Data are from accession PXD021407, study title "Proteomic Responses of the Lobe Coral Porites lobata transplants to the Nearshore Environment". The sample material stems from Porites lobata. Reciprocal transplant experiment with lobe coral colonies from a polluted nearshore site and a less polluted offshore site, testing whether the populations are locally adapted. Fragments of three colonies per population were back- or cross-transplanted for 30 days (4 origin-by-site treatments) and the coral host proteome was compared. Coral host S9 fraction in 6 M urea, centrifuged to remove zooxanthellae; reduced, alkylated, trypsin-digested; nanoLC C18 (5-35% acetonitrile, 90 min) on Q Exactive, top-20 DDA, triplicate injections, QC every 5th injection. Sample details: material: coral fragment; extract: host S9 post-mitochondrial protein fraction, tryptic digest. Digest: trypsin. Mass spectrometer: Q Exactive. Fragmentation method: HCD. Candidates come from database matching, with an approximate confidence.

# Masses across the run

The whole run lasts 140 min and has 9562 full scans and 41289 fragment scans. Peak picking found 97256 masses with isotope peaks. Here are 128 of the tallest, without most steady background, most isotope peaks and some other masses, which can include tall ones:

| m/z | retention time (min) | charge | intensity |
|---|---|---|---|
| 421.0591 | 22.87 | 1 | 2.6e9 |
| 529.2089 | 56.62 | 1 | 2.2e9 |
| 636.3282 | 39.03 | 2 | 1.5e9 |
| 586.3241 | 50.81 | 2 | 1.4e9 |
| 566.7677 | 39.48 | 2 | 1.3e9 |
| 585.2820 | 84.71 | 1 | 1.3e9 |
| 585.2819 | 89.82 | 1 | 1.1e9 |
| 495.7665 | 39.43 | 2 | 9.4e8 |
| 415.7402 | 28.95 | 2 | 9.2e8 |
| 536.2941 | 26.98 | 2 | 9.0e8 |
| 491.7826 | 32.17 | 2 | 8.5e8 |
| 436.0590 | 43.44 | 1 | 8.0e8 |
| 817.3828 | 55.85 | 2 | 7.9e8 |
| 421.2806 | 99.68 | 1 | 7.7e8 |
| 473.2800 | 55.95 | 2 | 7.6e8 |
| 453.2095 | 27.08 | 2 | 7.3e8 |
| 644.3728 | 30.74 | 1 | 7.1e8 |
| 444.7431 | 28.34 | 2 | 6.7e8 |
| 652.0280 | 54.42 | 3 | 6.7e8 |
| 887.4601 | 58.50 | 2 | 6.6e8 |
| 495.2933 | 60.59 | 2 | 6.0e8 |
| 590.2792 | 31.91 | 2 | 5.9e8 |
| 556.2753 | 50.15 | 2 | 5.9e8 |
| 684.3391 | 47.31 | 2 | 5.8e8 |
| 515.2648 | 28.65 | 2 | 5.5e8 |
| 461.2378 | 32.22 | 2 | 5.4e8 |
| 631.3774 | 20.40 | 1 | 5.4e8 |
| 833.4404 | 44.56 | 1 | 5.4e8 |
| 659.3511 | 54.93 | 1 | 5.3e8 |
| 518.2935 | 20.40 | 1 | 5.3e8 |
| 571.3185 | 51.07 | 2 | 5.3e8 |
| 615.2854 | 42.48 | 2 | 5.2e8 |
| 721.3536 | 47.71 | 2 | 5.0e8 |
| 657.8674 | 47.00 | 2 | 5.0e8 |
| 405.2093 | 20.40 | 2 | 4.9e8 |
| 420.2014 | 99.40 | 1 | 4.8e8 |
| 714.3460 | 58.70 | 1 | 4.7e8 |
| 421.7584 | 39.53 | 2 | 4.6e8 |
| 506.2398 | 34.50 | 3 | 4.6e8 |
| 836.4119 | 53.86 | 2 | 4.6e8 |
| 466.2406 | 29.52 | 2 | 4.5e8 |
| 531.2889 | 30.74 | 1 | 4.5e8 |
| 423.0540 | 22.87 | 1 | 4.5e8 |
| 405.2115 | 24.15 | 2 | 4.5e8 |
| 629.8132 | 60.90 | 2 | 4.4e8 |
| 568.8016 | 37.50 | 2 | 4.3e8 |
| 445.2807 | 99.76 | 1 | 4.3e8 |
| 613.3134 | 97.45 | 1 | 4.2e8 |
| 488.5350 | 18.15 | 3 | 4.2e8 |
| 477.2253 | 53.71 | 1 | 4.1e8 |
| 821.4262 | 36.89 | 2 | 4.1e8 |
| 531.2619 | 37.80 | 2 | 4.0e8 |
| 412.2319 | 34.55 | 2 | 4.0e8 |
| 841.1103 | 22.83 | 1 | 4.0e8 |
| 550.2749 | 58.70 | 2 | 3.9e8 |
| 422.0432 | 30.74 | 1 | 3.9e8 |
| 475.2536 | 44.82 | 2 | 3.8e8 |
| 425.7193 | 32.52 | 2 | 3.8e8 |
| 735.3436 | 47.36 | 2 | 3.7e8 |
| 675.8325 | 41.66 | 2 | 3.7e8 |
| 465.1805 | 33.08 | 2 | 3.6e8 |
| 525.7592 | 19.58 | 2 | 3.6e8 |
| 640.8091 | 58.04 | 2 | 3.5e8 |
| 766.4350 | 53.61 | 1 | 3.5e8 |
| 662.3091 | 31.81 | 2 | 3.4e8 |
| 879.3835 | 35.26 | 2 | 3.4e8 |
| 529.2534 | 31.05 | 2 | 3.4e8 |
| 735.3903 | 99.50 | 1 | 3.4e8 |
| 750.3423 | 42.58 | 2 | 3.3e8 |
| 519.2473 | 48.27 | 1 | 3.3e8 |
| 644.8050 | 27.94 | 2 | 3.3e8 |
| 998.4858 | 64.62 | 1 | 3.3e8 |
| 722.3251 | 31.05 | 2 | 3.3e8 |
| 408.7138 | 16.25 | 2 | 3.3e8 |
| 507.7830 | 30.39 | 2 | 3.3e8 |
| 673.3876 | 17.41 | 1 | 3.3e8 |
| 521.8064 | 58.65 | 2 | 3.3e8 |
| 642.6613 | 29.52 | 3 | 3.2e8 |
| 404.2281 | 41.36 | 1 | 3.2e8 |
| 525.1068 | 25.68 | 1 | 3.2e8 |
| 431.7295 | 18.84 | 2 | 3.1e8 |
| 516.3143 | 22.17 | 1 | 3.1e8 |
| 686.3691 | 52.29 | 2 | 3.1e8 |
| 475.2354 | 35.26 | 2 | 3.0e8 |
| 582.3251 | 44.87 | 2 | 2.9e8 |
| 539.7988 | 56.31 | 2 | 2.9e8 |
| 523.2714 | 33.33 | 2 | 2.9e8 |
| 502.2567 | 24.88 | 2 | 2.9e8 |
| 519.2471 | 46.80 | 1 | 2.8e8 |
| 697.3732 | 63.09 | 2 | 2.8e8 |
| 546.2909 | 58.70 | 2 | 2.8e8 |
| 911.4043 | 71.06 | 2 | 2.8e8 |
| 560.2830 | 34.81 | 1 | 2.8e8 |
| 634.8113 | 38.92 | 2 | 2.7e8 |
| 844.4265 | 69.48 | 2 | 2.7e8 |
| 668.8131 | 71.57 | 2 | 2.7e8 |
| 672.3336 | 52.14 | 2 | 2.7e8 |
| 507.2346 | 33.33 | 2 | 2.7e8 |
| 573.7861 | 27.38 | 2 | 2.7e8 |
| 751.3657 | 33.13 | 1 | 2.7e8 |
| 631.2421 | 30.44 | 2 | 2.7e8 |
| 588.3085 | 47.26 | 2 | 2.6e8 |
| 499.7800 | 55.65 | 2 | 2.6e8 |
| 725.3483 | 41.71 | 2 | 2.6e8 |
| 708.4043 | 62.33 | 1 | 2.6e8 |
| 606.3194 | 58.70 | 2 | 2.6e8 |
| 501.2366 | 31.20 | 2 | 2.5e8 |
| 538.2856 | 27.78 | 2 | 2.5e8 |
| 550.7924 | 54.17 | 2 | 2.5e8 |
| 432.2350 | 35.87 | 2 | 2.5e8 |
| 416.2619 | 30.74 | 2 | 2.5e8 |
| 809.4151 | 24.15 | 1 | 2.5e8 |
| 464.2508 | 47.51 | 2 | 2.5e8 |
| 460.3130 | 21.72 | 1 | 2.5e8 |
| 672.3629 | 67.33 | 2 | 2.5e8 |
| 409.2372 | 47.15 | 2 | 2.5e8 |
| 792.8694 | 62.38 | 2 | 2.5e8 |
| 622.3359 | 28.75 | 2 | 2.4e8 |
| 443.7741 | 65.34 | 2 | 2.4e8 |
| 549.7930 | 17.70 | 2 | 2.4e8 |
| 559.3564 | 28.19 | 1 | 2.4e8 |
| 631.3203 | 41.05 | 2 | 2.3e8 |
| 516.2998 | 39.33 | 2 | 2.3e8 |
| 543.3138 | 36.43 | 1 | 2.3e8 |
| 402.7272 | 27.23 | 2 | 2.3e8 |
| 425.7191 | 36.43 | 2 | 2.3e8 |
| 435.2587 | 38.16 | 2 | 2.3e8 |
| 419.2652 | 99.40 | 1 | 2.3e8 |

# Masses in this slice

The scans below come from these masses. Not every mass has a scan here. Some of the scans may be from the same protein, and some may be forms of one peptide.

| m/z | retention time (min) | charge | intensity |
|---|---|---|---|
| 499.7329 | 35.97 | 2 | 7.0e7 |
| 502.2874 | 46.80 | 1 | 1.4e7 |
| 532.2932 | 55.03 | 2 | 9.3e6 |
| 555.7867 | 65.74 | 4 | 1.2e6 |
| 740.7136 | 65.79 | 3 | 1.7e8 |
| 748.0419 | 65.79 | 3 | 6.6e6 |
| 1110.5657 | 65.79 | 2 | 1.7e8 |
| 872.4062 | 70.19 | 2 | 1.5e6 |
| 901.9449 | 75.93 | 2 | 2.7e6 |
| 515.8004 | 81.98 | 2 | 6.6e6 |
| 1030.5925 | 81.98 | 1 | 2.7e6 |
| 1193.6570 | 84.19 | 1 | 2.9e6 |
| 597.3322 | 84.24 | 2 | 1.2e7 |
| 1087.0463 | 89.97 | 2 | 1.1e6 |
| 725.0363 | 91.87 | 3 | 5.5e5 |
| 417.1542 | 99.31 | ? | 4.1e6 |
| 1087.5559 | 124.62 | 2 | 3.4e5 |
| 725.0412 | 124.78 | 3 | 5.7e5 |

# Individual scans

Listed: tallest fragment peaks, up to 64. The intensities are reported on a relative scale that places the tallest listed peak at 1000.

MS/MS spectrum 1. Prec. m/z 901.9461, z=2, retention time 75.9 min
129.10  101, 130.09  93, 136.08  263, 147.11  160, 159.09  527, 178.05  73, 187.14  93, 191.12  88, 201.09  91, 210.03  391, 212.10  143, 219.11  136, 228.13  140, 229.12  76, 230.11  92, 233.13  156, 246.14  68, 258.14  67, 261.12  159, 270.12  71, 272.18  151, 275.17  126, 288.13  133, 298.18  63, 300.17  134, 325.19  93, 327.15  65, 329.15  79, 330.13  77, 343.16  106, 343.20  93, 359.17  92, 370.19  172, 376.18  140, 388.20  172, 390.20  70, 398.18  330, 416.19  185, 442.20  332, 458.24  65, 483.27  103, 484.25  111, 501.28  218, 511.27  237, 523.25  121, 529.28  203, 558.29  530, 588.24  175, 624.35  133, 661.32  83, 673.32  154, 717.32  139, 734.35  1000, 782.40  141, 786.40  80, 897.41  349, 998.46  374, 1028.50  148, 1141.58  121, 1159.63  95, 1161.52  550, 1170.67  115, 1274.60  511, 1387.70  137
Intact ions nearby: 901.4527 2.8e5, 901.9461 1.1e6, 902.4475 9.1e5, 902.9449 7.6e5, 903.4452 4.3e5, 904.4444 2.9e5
What each peak is: 147.11 = y1 +K, 376.18 = y3 +ND, 523.25 = y4 +F, 734.35 = y6 +PN, 897.41 = y7 +Y, 998.46 = y8 +T, 1161.52 = y9 +Y, 1274.60 = y10 +L, 1387.70 = y11 +I, 230.11 = b3 +AGT, 416.19 = b4 +W, 529.28 = b5 +I, 129.10 = y1-18, 130.09 = y1-17, 717.32 = y6-17, 212.10 = b3-18, 398.18 = b4-18, 511.27 = b5-18, 624.35 = b6-18, 388.20 = a4, 501.28 = a5, 233.13 = internal-YP-28, 261.12 = internal-YP, 270.12 = internal-TW-18, 272.18 = internal-WI-28, 288.13 = internal-TW, 300.17 = internal-WI, 359.17 = internal-PNF, 458.24 = internal-GTWI, 588.24 = internal-PNFND, 136.08 = immonium Y, 159.09 = immonium W
Sequences that fit: {"AGTWILYTYPNFNDK": 0.99}
Source protein: Beta/gamma crystallin 'Greek key' domain-containing protein (PLOB_00038349, A0ABN8P776)

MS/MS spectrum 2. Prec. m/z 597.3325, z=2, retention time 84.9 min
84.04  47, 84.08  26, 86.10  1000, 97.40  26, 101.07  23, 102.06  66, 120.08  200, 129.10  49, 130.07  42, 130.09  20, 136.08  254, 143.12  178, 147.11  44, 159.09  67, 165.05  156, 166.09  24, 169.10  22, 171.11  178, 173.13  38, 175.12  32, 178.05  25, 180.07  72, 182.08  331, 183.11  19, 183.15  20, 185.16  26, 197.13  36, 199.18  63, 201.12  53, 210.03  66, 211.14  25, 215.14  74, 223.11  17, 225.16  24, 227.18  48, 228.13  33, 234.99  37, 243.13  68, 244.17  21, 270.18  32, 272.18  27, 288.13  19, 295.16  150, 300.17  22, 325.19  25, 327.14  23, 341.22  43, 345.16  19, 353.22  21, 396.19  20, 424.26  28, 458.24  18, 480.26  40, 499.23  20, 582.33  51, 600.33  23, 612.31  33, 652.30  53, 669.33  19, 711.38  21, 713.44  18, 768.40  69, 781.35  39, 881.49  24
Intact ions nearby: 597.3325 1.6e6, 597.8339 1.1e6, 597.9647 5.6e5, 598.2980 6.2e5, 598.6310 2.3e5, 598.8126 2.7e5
What each peak is: 182.08 = y1 +Y, 295.16 = y2 +L, 171.11 = b2 +AV, 270.18 = b3 +V, 600.33 = b7, 353.22 = b4-18, 424.26 = b5-18, 582.33 = b7-18, 768.40 = b8-18, 881.49 = b9-18, 143.12 = a2, 173.13 = internal-VT-28, 183.11 = internal-VT-18, 199.18 = internal-IL-28, 201.12 = internal-VT, 227.18 = internal-IL, 272.18 = internal-WI-28, 288.13 = internal-TW, 300.17 = internal-WI, 327.14 = internal-GTW-18, 345.16 = internal-GTW, 458.24 = internal-GTWI, 86.10 = immonium L/I, 136.08 = immonium Y, 159.09 = immonium W
Sequences that fit: {"AVVTAGTWILY": 0.99}
Source protein: Beta/gamma crystallin 'Greek key' domain-containing protein (PLOB_00038349, A0ABN8P776)

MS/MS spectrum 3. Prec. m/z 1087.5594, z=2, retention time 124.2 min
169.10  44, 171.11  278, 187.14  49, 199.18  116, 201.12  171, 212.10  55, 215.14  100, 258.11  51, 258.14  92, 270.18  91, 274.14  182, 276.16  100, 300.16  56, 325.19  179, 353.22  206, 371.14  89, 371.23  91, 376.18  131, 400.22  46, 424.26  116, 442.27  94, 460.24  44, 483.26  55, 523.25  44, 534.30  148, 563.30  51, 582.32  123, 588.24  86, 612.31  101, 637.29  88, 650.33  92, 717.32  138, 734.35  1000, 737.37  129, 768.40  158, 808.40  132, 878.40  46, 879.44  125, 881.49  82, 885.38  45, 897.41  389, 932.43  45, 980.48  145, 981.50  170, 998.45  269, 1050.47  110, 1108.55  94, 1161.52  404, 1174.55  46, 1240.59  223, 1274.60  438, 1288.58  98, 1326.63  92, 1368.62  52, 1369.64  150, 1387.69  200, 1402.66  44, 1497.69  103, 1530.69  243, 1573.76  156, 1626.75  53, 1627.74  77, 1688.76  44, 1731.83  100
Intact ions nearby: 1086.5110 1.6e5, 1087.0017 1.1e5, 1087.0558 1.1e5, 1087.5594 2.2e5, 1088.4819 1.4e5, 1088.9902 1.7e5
What each peak is: 376.18 = y3 +NDK, 523.25 = y4 +F, 637.29 = y5 +N, 734.35 = y6 +P, 897.41 = y7 +Y, 998.45 = y8 +T, 1161.52 = y9 +Y, 1274.60 = y10 +L, 1387.69 = y11 +I, 1573.76 = y12 +W, 1731.83 = y14 +GT, 171.11 = b2 +AV, 270.18 = b3 +V, 371.23 = b4 +T, 442.27 = b5 +A, 717.32 = y6-17, 353.22 = b4-18, 424.26 = b5-18, 582.32 = b7-18, 768.40 = b8-18, 881.49 = b9-18, 201.12 = internal-VT, 212.10 = internal-PN, 588.24 = internal-PNFND
Sequences that fit: {"AVVTAGTWILYTYPNFNDK picked at isotope +1": 0.99}
Source protein: Beta/gamma crystallin 'Greek key' domain-containing protein (PLOB_00038349, A0ABN8P776)

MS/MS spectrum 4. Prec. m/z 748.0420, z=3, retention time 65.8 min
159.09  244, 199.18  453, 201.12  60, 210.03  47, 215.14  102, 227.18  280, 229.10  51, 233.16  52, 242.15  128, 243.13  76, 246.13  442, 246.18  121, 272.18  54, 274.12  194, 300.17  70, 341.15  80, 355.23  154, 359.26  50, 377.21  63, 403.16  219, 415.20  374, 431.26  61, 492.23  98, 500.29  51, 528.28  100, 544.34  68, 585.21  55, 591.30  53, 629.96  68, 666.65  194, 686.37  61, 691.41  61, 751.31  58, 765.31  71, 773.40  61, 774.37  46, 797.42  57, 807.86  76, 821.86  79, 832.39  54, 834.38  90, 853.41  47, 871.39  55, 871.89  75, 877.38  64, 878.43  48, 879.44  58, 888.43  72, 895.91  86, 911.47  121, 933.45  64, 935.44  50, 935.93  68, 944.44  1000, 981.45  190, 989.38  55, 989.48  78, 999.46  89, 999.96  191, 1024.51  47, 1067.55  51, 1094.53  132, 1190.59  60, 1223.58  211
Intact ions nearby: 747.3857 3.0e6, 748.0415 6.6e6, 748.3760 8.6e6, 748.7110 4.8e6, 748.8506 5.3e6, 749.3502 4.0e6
What each peak is: 246.18 = y2 +VK, 359.26 = y3 +L, 797.42 = y7, 911.47 = y8 +N, 1067.55 = y10 +GV, 774.37 = y14^2, 895.91 = y17^2 +GAD, 944.44 = y18^2 +P, 629.96 = y18^3, 227.18 = b2 +IL, 355.23 = b3 +Q, 935.44 = y18-18^2, 935.93 = y18-17^2, 999.46 = y19-18^2, 999.96 = y19-17^2, 199.18 = a2, 341.15 = internal-PGAD
Sequences that fit: {"ILQPGADEDITGVNGSMYLVK with a sodium ion in place of a proton (+21.982 Da); the site is not settled": 0.40}
Source protein: Beta/gamma crystallin 'Greek key' domain-containing protein (PLOB_00038349, A0ABN8P776), if the peptide is right

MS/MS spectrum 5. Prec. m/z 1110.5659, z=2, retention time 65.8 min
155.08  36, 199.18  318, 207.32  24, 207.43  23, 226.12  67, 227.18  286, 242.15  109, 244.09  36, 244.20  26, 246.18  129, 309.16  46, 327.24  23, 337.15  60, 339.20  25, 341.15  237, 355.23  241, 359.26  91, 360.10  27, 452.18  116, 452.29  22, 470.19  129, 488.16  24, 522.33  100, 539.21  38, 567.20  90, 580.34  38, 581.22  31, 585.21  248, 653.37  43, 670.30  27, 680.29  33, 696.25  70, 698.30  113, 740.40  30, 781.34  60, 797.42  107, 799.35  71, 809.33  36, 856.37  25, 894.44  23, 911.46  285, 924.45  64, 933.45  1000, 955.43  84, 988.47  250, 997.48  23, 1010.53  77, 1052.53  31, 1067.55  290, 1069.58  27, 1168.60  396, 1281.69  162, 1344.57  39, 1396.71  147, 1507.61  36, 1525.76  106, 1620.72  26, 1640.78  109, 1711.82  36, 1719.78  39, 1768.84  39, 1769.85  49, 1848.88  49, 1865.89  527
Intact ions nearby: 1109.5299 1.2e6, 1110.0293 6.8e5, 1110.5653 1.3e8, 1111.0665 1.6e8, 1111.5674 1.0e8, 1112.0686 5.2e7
What each peak is: 246.18 = y2 +VK, 359.26 = y3 +L, 522.33 = y4 +Y, 653.37 = y5 +M, 740.40 = y6 +S, 797.42 = y7 +G, 911.46 = y8 +N, 1010.53 = y9 +V, 1067.55 = y10 +G, 1168.60 = y11 +T, 1281.69 = y12 +I, 1396.71 = y13 +D, 1525.76 = y14 +E, 1640.78 = y15 +D, 1711.82 = y16 +A, 1768.84 = y17 +G, 1865.89 = y18 +P, 933.45 = y18^2, 997.48 = y19^2 +Q, 227.18 = b2 +IL, 355.23 = b3 +Q, 452.29 = b4 +P, 580.34 = b6 +GA, 1052.53 = b10, 894.44 = y8-17, 1848.88 = y18-17, 924.45 = y18-18^2, 988.47 = y19-18^2, 199.18 = a2, 327.24 = a3, 155.08 = internal-PG, 226.12 = internal-QP, 242.15 = internal-LQ, 244.09 = internal-GAD, 339.20 = internal-LQP, 341.15 = internal-PGAD, 360.10 = internal-DED, 470.19 = internal-PGADE, 585.21 = internal-PGADED, 1769.85 = y17+i
Sequences that fit: {"ILQPGADEDITGVNGSMYLVK": 0.99}
Source protein: Beta/gamma crystallin 'Greek key' domain-containing protein (PLOB_00038349, A0ABN8P776)

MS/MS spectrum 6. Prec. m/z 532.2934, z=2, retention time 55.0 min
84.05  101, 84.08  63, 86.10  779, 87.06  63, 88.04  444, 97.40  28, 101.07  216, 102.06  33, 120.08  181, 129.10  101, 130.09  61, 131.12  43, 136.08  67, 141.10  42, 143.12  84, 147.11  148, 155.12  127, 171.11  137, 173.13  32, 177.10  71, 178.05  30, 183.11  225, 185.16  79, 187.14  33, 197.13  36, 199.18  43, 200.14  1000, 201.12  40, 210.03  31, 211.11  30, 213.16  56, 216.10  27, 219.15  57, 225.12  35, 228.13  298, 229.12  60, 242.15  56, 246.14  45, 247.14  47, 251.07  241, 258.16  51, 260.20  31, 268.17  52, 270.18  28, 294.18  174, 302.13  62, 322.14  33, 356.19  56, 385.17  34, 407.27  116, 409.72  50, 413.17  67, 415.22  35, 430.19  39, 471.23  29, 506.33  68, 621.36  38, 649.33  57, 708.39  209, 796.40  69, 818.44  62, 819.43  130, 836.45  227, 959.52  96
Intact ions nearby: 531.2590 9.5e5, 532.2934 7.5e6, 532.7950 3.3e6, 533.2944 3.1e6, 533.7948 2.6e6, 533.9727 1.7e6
What each peak is: 147.11 = y1 +K, 294.18 = y2 +F, 407.27 = y3 +L, 506.33 = y4 +V, 621.36 = y5 +D, 708.39 = y6 +S, 836.45 = y7 +Q, 228.13 = b2 +NL, 356.19 = b3 +Q, 129.10 = y1-18, 130.09 = y1-17, 818.44 = y7-18, 819.43 = y7-17, 409.72 = y7-18^2, 211.11 = b2-17, 87.06 = a1, 200.14 = a2, 185.16 = internal-VL-28, 213.16 = internal-VL, 216.10 = internal-QS, 242.15 = internal-LQ, 302.13 = internal-SDV, 415.22 = internal-SDVL, 430.19 = internal-QSDV, 84.05 = immonium Q-17, 84.08 = immonium K-17, 86.10 = immonium L/I, 88.04 = immonium D, 101.07 = immonium Q, 120.08 = immonium F
Sequences that fit: {"NLQSDVLFK": 0.99}
Source protein: Beta/gamma crystallin 'Greek key' domain-containing protein (PLOB_00038349, A0ABN8P776)

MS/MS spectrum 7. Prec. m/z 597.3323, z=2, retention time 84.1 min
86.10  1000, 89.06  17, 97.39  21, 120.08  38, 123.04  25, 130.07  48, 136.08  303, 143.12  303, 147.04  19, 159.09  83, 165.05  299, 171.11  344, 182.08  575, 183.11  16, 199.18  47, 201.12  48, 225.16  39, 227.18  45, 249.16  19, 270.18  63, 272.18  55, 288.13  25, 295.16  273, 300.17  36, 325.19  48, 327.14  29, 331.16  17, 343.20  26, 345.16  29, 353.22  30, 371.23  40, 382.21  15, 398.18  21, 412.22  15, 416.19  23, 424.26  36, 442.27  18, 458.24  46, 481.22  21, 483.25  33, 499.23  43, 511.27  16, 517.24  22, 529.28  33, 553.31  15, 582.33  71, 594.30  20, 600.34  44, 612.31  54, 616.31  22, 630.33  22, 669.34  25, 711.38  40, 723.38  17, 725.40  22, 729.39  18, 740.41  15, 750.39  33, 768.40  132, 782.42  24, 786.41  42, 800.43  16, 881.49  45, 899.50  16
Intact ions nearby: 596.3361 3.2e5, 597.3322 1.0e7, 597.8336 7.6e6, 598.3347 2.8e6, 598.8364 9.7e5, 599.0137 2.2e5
The same precursor as scan 2. Recurring here: scan 2's b2, b3, b7, y1 and y2.
What each peak is: 182.08 = y1 +Y, 295.16 = y2 +L, 171.11 = b2 +AV, 270.18 = b3 +V, 371.23 = b4 +T, 442.27 = b5 +A, 600.34 = b7 +GT, 786.41 = b8 +W, 899.50 = b9 +I, 353.22 = b4-18, 424.26 = b5-18, 582.33 = b7-18, 768.40 = b8-18, 881.49 = b9-18, 143.12 = a2, 183.11 = internal-VT-18, 199.18 = internal-IL-28, 201.12 = internal-VT, 227.18 = internal-IL, 272.18 = internal-WI-28, 288.13 = internal-TW, 300.17 = internal-WI, 327.14 = internal-GTW-18, 331.16 = internal-TAGT, 345.16 = internal-GTW, 416.19 = internal-AGTW, 458.24 = internal-GTWI, 86.10 = immonium L/I, 136.08 = immonium Y, 159.09 = immonium W
Sequences that fit: {"AVVTAGTWILY": 0.99}
Source protein: Beta/gamma crystallin 'Greek key' domain-containing protein (PLOB_00038349, A0ABN8P776)

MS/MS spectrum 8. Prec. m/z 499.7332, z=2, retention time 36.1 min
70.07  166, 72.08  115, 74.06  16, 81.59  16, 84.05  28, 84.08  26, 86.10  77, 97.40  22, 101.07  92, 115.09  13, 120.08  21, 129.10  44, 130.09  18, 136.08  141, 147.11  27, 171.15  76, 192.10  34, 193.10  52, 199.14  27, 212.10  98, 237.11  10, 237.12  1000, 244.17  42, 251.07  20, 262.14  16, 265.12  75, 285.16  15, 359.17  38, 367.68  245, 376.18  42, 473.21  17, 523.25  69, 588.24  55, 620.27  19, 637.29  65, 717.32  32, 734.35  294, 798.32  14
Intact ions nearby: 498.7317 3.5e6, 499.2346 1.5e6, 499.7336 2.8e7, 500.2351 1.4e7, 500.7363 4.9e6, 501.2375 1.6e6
Against scan 1, the neutral mass is about 804.43 Da lighter. Shared peaks include scan 1's y1, y3, y4 and y6.
What each peak is: 147.11 = y1 +K, 262.14 = y2 +D, 376.18 = y3 +N, 523.25 = y4 +F, 637.29 = y5 +N, 734.35 = y6 +P, 367.68 = y6^2, 265.12 = b2 +TY, 129.10 = y1-18, 130.09 = y1-17, 620.27 = y5-17, 717.32 = y6-17, 74.06 = a1, 237.12 = a2, 212.10 = internal-PN, 359.17 = internal-PNF, 473.21 = internal-PNFN, 588.24 = internal-PNFND, 70.07 = immonium P, 84.08 = immonium K-17, 120.08 = immonium F, 136.08 = immonium Y
Sequences that fit: {"TYPNFNDK": 0.99}
Source protein: Beta/gamma crystallin 'Greek key' domain-containing protein (PLOB_00038349, A0ABN8P776)

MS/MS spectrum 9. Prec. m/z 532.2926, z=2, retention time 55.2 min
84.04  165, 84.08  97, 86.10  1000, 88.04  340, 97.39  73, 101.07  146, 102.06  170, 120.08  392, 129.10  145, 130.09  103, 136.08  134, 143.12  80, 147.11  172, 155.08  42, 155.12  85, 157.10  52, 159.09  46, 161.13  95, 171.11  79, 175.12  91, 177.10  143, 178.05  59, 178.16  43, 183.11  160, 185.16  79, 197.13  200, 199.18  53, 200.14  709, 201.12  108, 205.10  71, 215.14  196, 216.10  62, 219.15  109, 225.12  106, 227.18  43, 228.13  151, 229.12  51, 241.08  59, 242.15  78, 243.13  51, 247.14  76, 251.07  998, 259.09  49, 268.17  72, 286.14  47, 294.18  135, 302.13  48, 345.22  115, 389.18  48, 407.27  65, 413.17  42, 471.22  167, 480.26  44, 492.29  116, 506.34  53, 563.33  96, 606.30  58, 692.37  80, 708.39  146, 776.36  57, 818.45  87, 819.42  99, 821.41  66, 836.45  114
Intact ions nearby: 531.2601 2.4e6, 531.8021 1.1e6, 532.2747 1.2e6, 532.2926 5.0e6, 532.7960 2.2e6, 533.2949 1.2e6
The same precursor as scan 6 and at about the same time. Recurring here: that scan's b2, y1, y2, y3, y4, y6 and y7.
What each peak is: 147.11 = y1 +K, 294.18 = y2 +F, 407.27 = y3 +L, 506.34 = y4 +V, 708.39 = y6 +SD, 836.45 = y7 +Q, 228.13 = b2 +NL, 129.10 = y1-18, 130.09 = y1-17, 819.42 = y7-17, 200.14 = a2, 302.13 = internal-SDV, 84.04 = immonium Q-17, 84.08 = immonium K-17, 86.10 = immonium L/I, 88.04 = immonium D, 101.07 = immonium Q, 120.08 = immonium F
Sequences that fit: {"NLQSDVLFK": 0.95}
Source protein: Beta/gamma crystallin 'Greek key' domain-containing protein (PLOB_00038349, A0ABN8P776)

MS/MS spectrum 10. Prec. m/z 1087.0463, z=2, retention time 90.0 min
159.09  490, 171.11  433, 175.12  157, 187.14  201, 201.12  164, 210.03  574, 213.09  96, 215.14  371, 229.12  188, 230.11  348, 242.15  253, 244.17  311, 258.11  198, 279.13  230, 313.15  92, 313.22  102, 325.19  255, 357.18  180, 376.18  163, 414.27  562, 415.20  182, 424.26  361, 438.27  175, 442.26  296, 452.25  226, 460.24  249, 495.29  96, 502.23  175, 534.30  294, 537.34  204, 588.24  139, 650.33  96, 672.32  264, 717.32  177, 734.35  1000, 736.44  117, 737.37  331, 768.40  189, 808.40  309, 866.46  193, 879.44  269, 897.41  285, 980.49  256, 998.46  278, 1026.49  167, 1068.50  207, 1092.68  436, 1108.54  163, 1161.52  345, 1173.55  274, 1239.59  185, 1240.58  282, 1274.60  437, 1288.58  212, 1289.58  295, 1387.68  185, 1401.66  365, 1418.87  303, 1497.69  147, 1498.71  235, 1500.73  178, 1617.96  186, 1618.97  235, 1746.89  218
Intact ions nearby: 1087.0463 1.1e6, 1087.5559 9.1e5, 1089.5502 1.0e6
Against scan 1, the neutral mass is about 370.20 Da heavier. Shared peaks include scan 1's y3, y6, y7, y8, y9, y10 and y11.
What each peak is: 376.18 = y3 +NDK, 734.35 = y6 +PNF, 897.41 = y7 +Y, 998.46 = y8 +T, 1161.52 = y9 +Y, 1274.60 = y10 +L, 1387.68 = y11 +I, 171.11 = b2 +AV, 442.26 = b5 +VTA, 717.32 = y6-17, 424.26 = b5-18, 768.40 = b8-18, 414.27 = a5, 230.11 = internal-TAG, 588.24 = internal-PNFND, 159.09 = immonium W
Sequences that fit: {"AVVTAGTWILYTYPNFNDK": 0.90}
Source protein: Beta/gamma crystallin 'Greek key' domain-containing protein (PLOB_00038349, A0ABN8P776)

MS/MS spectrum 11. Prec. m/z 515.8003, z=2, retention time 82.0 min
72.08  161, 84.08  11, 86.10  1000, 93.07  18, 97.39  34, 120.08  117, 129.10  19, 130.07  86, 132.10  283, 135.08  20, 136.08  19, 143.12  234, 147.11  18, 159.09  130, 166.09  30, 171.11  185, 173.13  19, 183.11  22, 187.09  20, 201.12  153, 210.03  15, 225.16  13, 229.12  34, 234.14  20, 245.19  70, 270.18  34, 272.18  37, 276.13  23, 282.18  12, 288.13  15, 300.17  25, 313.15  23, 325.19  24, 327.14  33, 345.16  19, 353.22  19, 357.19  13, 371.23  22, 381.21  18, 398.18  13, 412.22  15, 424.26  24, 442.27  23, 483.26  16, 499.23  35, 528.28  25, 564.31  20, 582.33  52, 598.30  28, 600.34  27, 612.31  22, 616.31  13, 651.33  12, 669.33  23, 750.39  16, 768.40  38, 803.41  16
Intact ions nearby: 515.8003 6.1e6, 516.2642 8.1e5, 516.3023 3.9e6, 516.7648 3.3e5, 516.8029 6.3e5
Relative to scan 7, this peptide measures about 163.06 Da lighter. The peaks in common include scan 7's b2, b3, b4, b5 and b7. Moved by the same mass: scan 7's y2 to 132.10 (y1 here).
What each peak is: 132.10 = y1 +L, 245.19 = y2 +I, 171.11 = b2 +AV, 270.18 = b3 +V, 371.23 = b4 +T, 442.27 = b5 +A, 600.34 = b7 +GT, 353.22 = b4-18, 424.26 = b5-18, 582.33 = b7-18, 768.40 = b8-18, 143.12 = a2, 173.13 = internal-VT-28, 183.11 = internal-VT-18, 201.12 = internal-VT, 272.18 = internal-WI-28, 288.13 = internal-TW, 300.17 = internal-WI, 327.14 = internal-GTW-18, 345.16 = internal-GTW, 72.08 = immonium V, 86.10 = immonium L/I, 159.09 = immonium W
Sequences that fit: {"AVVTAGTWIL": 0.99}
Source protein: Beta/gamma crystallin 'Greek key' domain-containing protein (PLOB_00038349, A0ABN8P776)

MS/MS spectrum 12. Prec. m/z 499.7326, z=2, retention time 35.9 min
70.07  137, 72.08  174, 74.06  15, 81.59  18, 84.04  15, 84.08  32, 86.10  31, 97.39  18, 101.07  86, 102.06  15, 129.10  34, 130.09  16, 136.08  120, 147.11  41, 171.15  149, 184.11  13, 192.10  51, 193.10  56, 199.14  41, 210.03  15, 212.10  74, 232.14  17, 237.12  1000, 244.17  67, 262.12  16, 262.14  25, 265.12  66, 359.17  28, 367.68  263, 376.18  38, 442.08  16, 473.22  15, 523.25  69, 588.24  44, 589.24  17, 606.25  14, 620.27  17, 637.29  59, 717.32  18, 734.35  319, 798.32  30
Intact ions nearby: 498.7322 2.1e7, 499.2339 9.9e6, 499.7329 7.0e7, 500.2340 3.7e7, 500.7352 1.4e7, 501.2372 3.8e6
Same precursor as scan 8 and at about the same time. Recurring here: scan 8's b2, y1, y2, y3, y4, y5, y6 and y6^2.
What each peak is: 147.11 = y1 +K, 262.14 = y2 +D, 376.18 = y3 +N, 523.25 = y4 +F, 637.29 = y5 +N, 734.35 = y6 +P, 367.68 = y6^2, 265.12 = b2 +TY, 129.10 = y1-18, 130.09 = y1-17, 620.27 = y5-17, 717.32 = y6-17, 606.25 = b5-17, 74.06 = a1, 237.12 = a2, 184.11 = internal-PN-28, 212.10 = internal-PN, 262.12 = internal-NF, 359.17 = internal-PNF, 473.22 = internal-PNFN, 588.24 = internal-PNFND, 70.07 = immonium P, 84.08 = immonium K-17, 136.08 = immonium Y
Sequences that fit: {"TYPNFNDK": 0.99}
Source protein: Beta/gamma crystallin 'Greek key' domain-containing protein (PLOB_00038349, A0ABN8P776)

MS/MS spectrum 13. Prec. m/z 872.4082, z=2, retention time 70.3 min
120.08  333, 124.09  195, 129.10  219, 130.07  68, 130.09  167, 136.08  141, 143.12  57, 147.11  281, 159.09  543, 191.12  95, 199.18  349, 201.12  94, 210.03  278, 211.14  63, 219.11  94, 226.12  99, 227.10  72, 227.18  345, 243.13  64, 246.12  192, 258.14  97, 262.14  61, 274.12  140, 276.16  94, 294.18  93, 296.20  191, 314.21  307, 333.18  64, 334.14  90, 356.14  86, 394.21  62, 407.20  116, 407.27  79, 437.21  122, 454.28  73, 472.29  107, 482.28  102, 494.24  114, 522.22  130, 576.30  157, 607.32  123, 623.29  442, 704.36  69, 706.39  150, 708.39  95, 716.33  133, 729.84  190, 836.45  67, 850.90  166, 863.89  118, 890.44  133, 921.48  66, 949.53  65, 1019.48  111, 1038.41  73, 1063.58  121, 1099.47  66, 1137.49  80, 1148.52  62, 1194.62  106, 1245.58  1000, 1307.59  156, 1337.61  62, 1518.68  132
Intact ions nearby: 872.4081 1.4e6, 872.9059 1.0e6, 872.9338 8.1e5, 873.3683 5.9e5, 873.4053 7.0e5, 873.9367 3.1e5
Against scan 6, this peptide measures about 680.23 Da heavier. Shared peaks include that scan's y1, y2, y3, y6 and y7.
What each peak is: 147.11 = y1 +K, 294.18 = y2 +F, 407.27 = y3 +L, 708.39 = y6 +SDV, 836.45 = y7 +Q, 949.53 = y8 +L, 1063.58 = y9 +N, 1194.62 = y10 +M, 219.11 = b2 +FA, 334.14 = b3 +D, 129.10 = y1-18, 130.09 = y1-17, 191.12 = a2, 120.08 = immonium F
Sequences that fit: {"FADSEMNLQSDVLFK": 0.90}
Source protein: Beta/gamma crystallin 'Greek key' domain-containing protein (PLOB_00038349, A0ABN8P776)

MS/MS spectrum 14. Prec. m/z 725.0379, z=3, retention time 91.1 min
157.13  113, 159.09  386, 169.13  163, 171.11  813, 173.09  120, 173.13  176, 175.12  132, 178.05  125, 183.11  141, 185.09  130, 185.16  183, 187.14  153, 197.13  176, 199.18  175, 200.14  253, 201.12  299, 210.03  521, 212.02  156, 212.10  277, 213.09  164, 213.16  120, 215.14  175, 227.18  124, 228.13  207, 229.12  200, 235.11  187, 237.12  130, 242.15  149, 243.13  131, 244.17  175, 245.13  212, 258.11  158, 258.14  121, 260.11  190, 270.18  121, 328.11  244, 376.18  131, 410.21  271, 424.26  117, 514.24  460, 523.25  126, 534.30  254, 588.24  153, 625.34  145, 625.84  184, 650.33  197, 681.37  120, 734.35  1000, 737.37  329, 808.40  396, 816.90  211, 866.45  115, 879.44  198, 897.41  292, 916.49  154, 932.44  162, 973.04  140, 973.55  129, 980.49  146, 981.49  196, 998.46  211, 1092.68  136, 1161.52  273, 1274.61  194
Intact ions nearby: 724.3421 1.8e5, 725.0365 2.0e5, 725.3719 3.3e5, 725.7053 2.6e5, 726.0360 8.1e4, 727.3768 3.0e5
Same neutral mass as scan 10, at another charge. Recurring here: that scan's b2, y3, y6, y7, y8, y9 and y10.
What each peak is: 376.18 = y3 +NDK, 523.25 = y4 +F, 734.35 = y6 +PN, 897.41 = y7 +Y, 998.46 = y8 +T, 1161.52 = y9 +Y, 1274.61 = y10 +L, 171.11 = b2 +AV, 270.18 = b3 +V, 424.26 = b5-18, 588.24 = internal-PNFND, 159.09 = immonium W
Sequences that fit: {"AVVTAGTWILYTYPNFNDK": 0.99}
Source protein: Beta/gamma crystallin 'Greek key' domain-containing protein (PLOB_00038349, A0ABN8P776)

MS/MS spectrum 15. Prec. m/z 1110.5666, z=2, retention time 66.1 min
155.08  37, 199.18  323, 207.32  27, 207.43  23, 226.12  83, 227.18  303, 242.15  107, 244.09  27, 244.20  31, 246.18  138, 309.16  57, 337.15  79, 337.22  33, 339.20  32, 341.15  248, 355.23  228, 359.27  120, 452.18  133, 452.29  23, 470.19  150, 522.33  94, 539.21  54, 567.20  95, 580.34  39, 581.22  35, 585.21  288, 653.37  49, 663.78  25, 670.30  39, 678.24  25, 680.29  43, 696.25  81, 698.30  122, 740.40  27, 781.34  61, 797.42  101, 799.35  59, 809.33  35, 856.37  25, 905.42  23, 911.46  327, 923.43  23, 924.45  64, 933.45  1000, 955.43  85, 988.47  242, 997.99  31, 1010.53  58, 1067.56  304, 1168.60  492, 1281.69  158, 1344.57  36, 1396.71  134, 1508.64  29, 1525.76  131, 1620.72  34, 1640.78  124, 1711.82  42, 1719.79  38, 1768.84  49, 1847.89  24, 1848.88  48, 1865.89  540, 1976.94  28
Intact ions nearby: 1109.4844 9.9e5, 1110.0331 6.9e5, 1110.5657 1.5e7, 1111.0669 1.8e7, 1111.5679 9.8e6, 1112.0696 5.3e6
The same precursor as scan 5 and at about the same time. Shared peaks include scan 5's y12, y13, y14, y15, y16, y17, y18 and y18^2.
What each peak is: 246.18 = y2 +VK, 359.27 = y3 +L, 522.33 = y4 +Y, 653.37 = y5 +M, 740.40 = y6 +S, 797.42 = y7 +G, 911.46 = y8 +N, 1010.53 = y9 +V, 1067.56 = y10 +G, 1168.60 = y11 +T, 1281.69 = y12 +I, 1396.71 = y13 +D, 1525.76 = y14 +E, 1640.78 = y15 +D, 1711.82 = y16 +A, 1768.84 = y17 +G, 1865.89 = y18 +P, 933.45 = y18^2, 227.18 = b2 +IL, 355.23 = b3 +Q, 452.29 = b4 +P, 580.34 = b6 +GA, 1847.89 = y18-18, 1848.88 = y18-17, 924.45 = y18-18^2, 1976.94 = y19-17, 988.47 = y19-18^2, 337.22 = b3-18, 199.18 = a2, 155.08 = internal-PG, 226.12 = internal-QP, 242.15 = internal-LQ, 244.09 = internal-GAD, 339.20 = internal-LQP, 341.15 = internal-PGAD, 470.19 = internal-PGADE, 585.21 = internal-PGADED
Sequences that fit: {"ILQPGADEDITGVNGSMYLVK": 0.99}
Source protein: Beta/gamma crystallin 'Greek key' domain-containing protein (PLOB_00038349, A0ABN8P776)

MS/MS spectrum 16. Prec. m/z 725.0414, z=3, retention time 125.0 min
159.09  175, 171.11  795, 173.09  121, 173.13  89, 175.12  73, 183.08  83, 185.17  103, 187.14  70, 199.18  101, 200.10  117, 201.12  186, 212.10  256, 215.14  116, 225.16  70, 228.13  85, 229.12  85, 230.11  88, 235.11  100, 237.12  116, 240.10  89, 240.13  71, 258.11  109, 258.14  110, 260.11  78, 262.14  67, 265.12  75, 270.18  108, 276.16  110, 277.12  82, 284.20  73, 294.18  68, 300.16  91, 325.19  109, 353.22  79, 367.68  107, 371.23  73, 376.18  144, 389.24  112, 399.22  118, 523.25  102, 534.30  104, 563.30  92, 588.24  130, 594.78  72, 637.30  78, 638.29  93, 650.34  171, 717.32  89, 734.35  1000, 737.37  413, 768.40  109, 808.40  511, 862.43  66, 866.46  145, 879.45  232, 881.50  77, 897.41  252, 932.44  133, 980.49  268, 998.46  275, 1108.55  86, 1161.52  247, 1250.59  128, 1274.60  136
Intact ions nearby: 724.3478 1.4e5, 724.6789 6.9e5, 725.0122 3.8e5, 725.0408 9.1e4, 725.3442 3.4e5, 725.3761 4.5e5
Same precursor as scan 14, but 34 min later. Shared peaks include scan 14's b3, y3, y4, y6, y7, y8, y9 and y10.
What each peak is: 262.14 = y2 +DK, 376.18 = y3 +N, 523.25 = y4 +F, 637.30 = y5 +N, 734.35 = y6 +P, 367.68 = y6^2, 897.41 = y7 +Y, 998.46 = y8 +T, 1161.52 = y9 +Y, 1274.60 = y10 +L, 171.11 = b2 +AV, 270.18 = b3 +V, 371.23 = b4 +T, 717.32 = y6-17, 353.22 = b4-18, 768.40 = b8-18, 173.09 = internal-TA, 173.13 = internal-VT-28, 201.12 = internal-VT, 212.10 = internal-PN, 230.11 = internal-TAG, 237.12 = internal-YT-28, 265.12 = internal-YT, 588.24 = internal-PNFND, 159.09 = immonium W
Sequences that fit: {"AVVTAGTWILYTYPNFNDK": 0.90}
Source protein: Beta/gamma crystallin 'Greek key' domain-containing protein (PLOB_00038349, A0ABN8P776)

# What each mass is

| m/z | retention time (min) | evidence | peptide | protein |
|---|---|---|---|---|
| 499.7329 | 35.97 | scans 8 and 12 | TYPNFNDK | Beta/gamma crystallin 'Greek key' domain-containing protein (A0ABN8P776) |
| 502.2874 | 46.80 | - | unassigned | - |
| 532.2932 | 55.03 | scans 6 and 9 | NLQSDVLFK | Beta/gamma crystallin 'Greek key' domain-containing protein (A0ABN8P776) |
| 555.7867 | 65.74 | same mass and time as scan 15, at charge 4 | ILQPGADEDITGVNGSMYLVK | Beta/gamma crystallin 'Greek key' domain-containing protein (A0ABN8P776) |
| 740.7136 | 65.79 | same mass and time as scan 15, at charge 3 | ILQPGADEDITGVNGSMYLVK | Beta/gamma crystallin 'Greek key' domain-containing protein (A0ABN8P776) |
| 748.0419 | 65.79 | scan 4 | ILQPGADEDITGVNGSMYLVK and a sodium ion in place of a proton (+21.982 Da), position not fixed by the fragments (only a guess) | Beta/gamma crystallin 'Greek key' domain-containing protein (A0ABN8P776), if the peptide is right |
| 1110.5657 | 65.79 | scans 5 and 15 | ILQPGADEDITGVNGSMYLVK | Beta/gamma crystallin 'Greek key' domain-containing protein (A0ABN8P776) |
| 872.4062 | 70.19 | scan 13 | FADSEMNLQSDVLFK | Beta/gamma crystallin 'Greek key' domain-containing protein (A0ABN8P776) |
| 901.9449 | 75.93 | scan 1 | AGTWILYTYPNFNDK | Beta/gamma crystallin 'Greek key' domain-containing protein (A0ABN8P776) |
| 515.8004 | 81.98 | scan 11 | AVVTAGTWIL | Beta/gamma crystallin 'Greek key' domain-containing protein (A0ABN8P776) |
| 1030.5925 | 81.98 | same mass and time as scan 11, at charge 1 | AVVTAGTWIL | Beta/gamma crystallin 'Greek key' domain-containing protein (A0ABN8P776) |
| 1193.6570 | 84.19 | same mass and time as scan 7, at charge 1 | AVVTAGTWILY | Beta/gamma crystallin 'Greek key' domain-containing protein (A0ABN8P776) |
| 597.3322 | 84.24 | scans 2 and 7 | AVVTAGTWILY | Beta/gamma crystallin 'Greek key' domain-containing protein (A0ABN8P776) |
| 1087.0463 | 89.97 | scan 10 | AVVTAGTWILYTYPNFNDK | Beta/gamma crystallin 'Greek key' domain-containing protein (A0ABN8P776) |
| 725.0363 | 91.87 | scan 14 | AVVTAGTWILYTYPNFNDK | Beta/gamma crystallin 'Greek key' domain-containing protein (A0ABN8P776) |
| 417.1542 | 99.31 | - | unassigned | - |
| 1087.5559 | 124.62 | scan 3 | AVVTAGTWILYTYPNFNDK picked at isotope +1 | Beta/gamma crystallin 'Greek key' domain-containing protein (A0ABN8P776) |
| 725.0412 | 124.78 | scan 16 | AVVTAGTWILYTYPNFNDK | Beta/gamma crystallin 'Greek key' domain-containing protein (A0ABN8P776) |

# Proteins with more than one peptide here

- Scans 1, 2, 3, 5, 6, 7, 8, 9, 10, 11, 12, 13, 14, 15 and 16: 8 peptides of Beta/gamma crystallin 'Greek key' domain-containing protein (PLOB_00038349, A0ABN8P776). These scans cover residues 17-31, 33-51 and 62-82 of its 174 residues. Scan 4 may belong here too.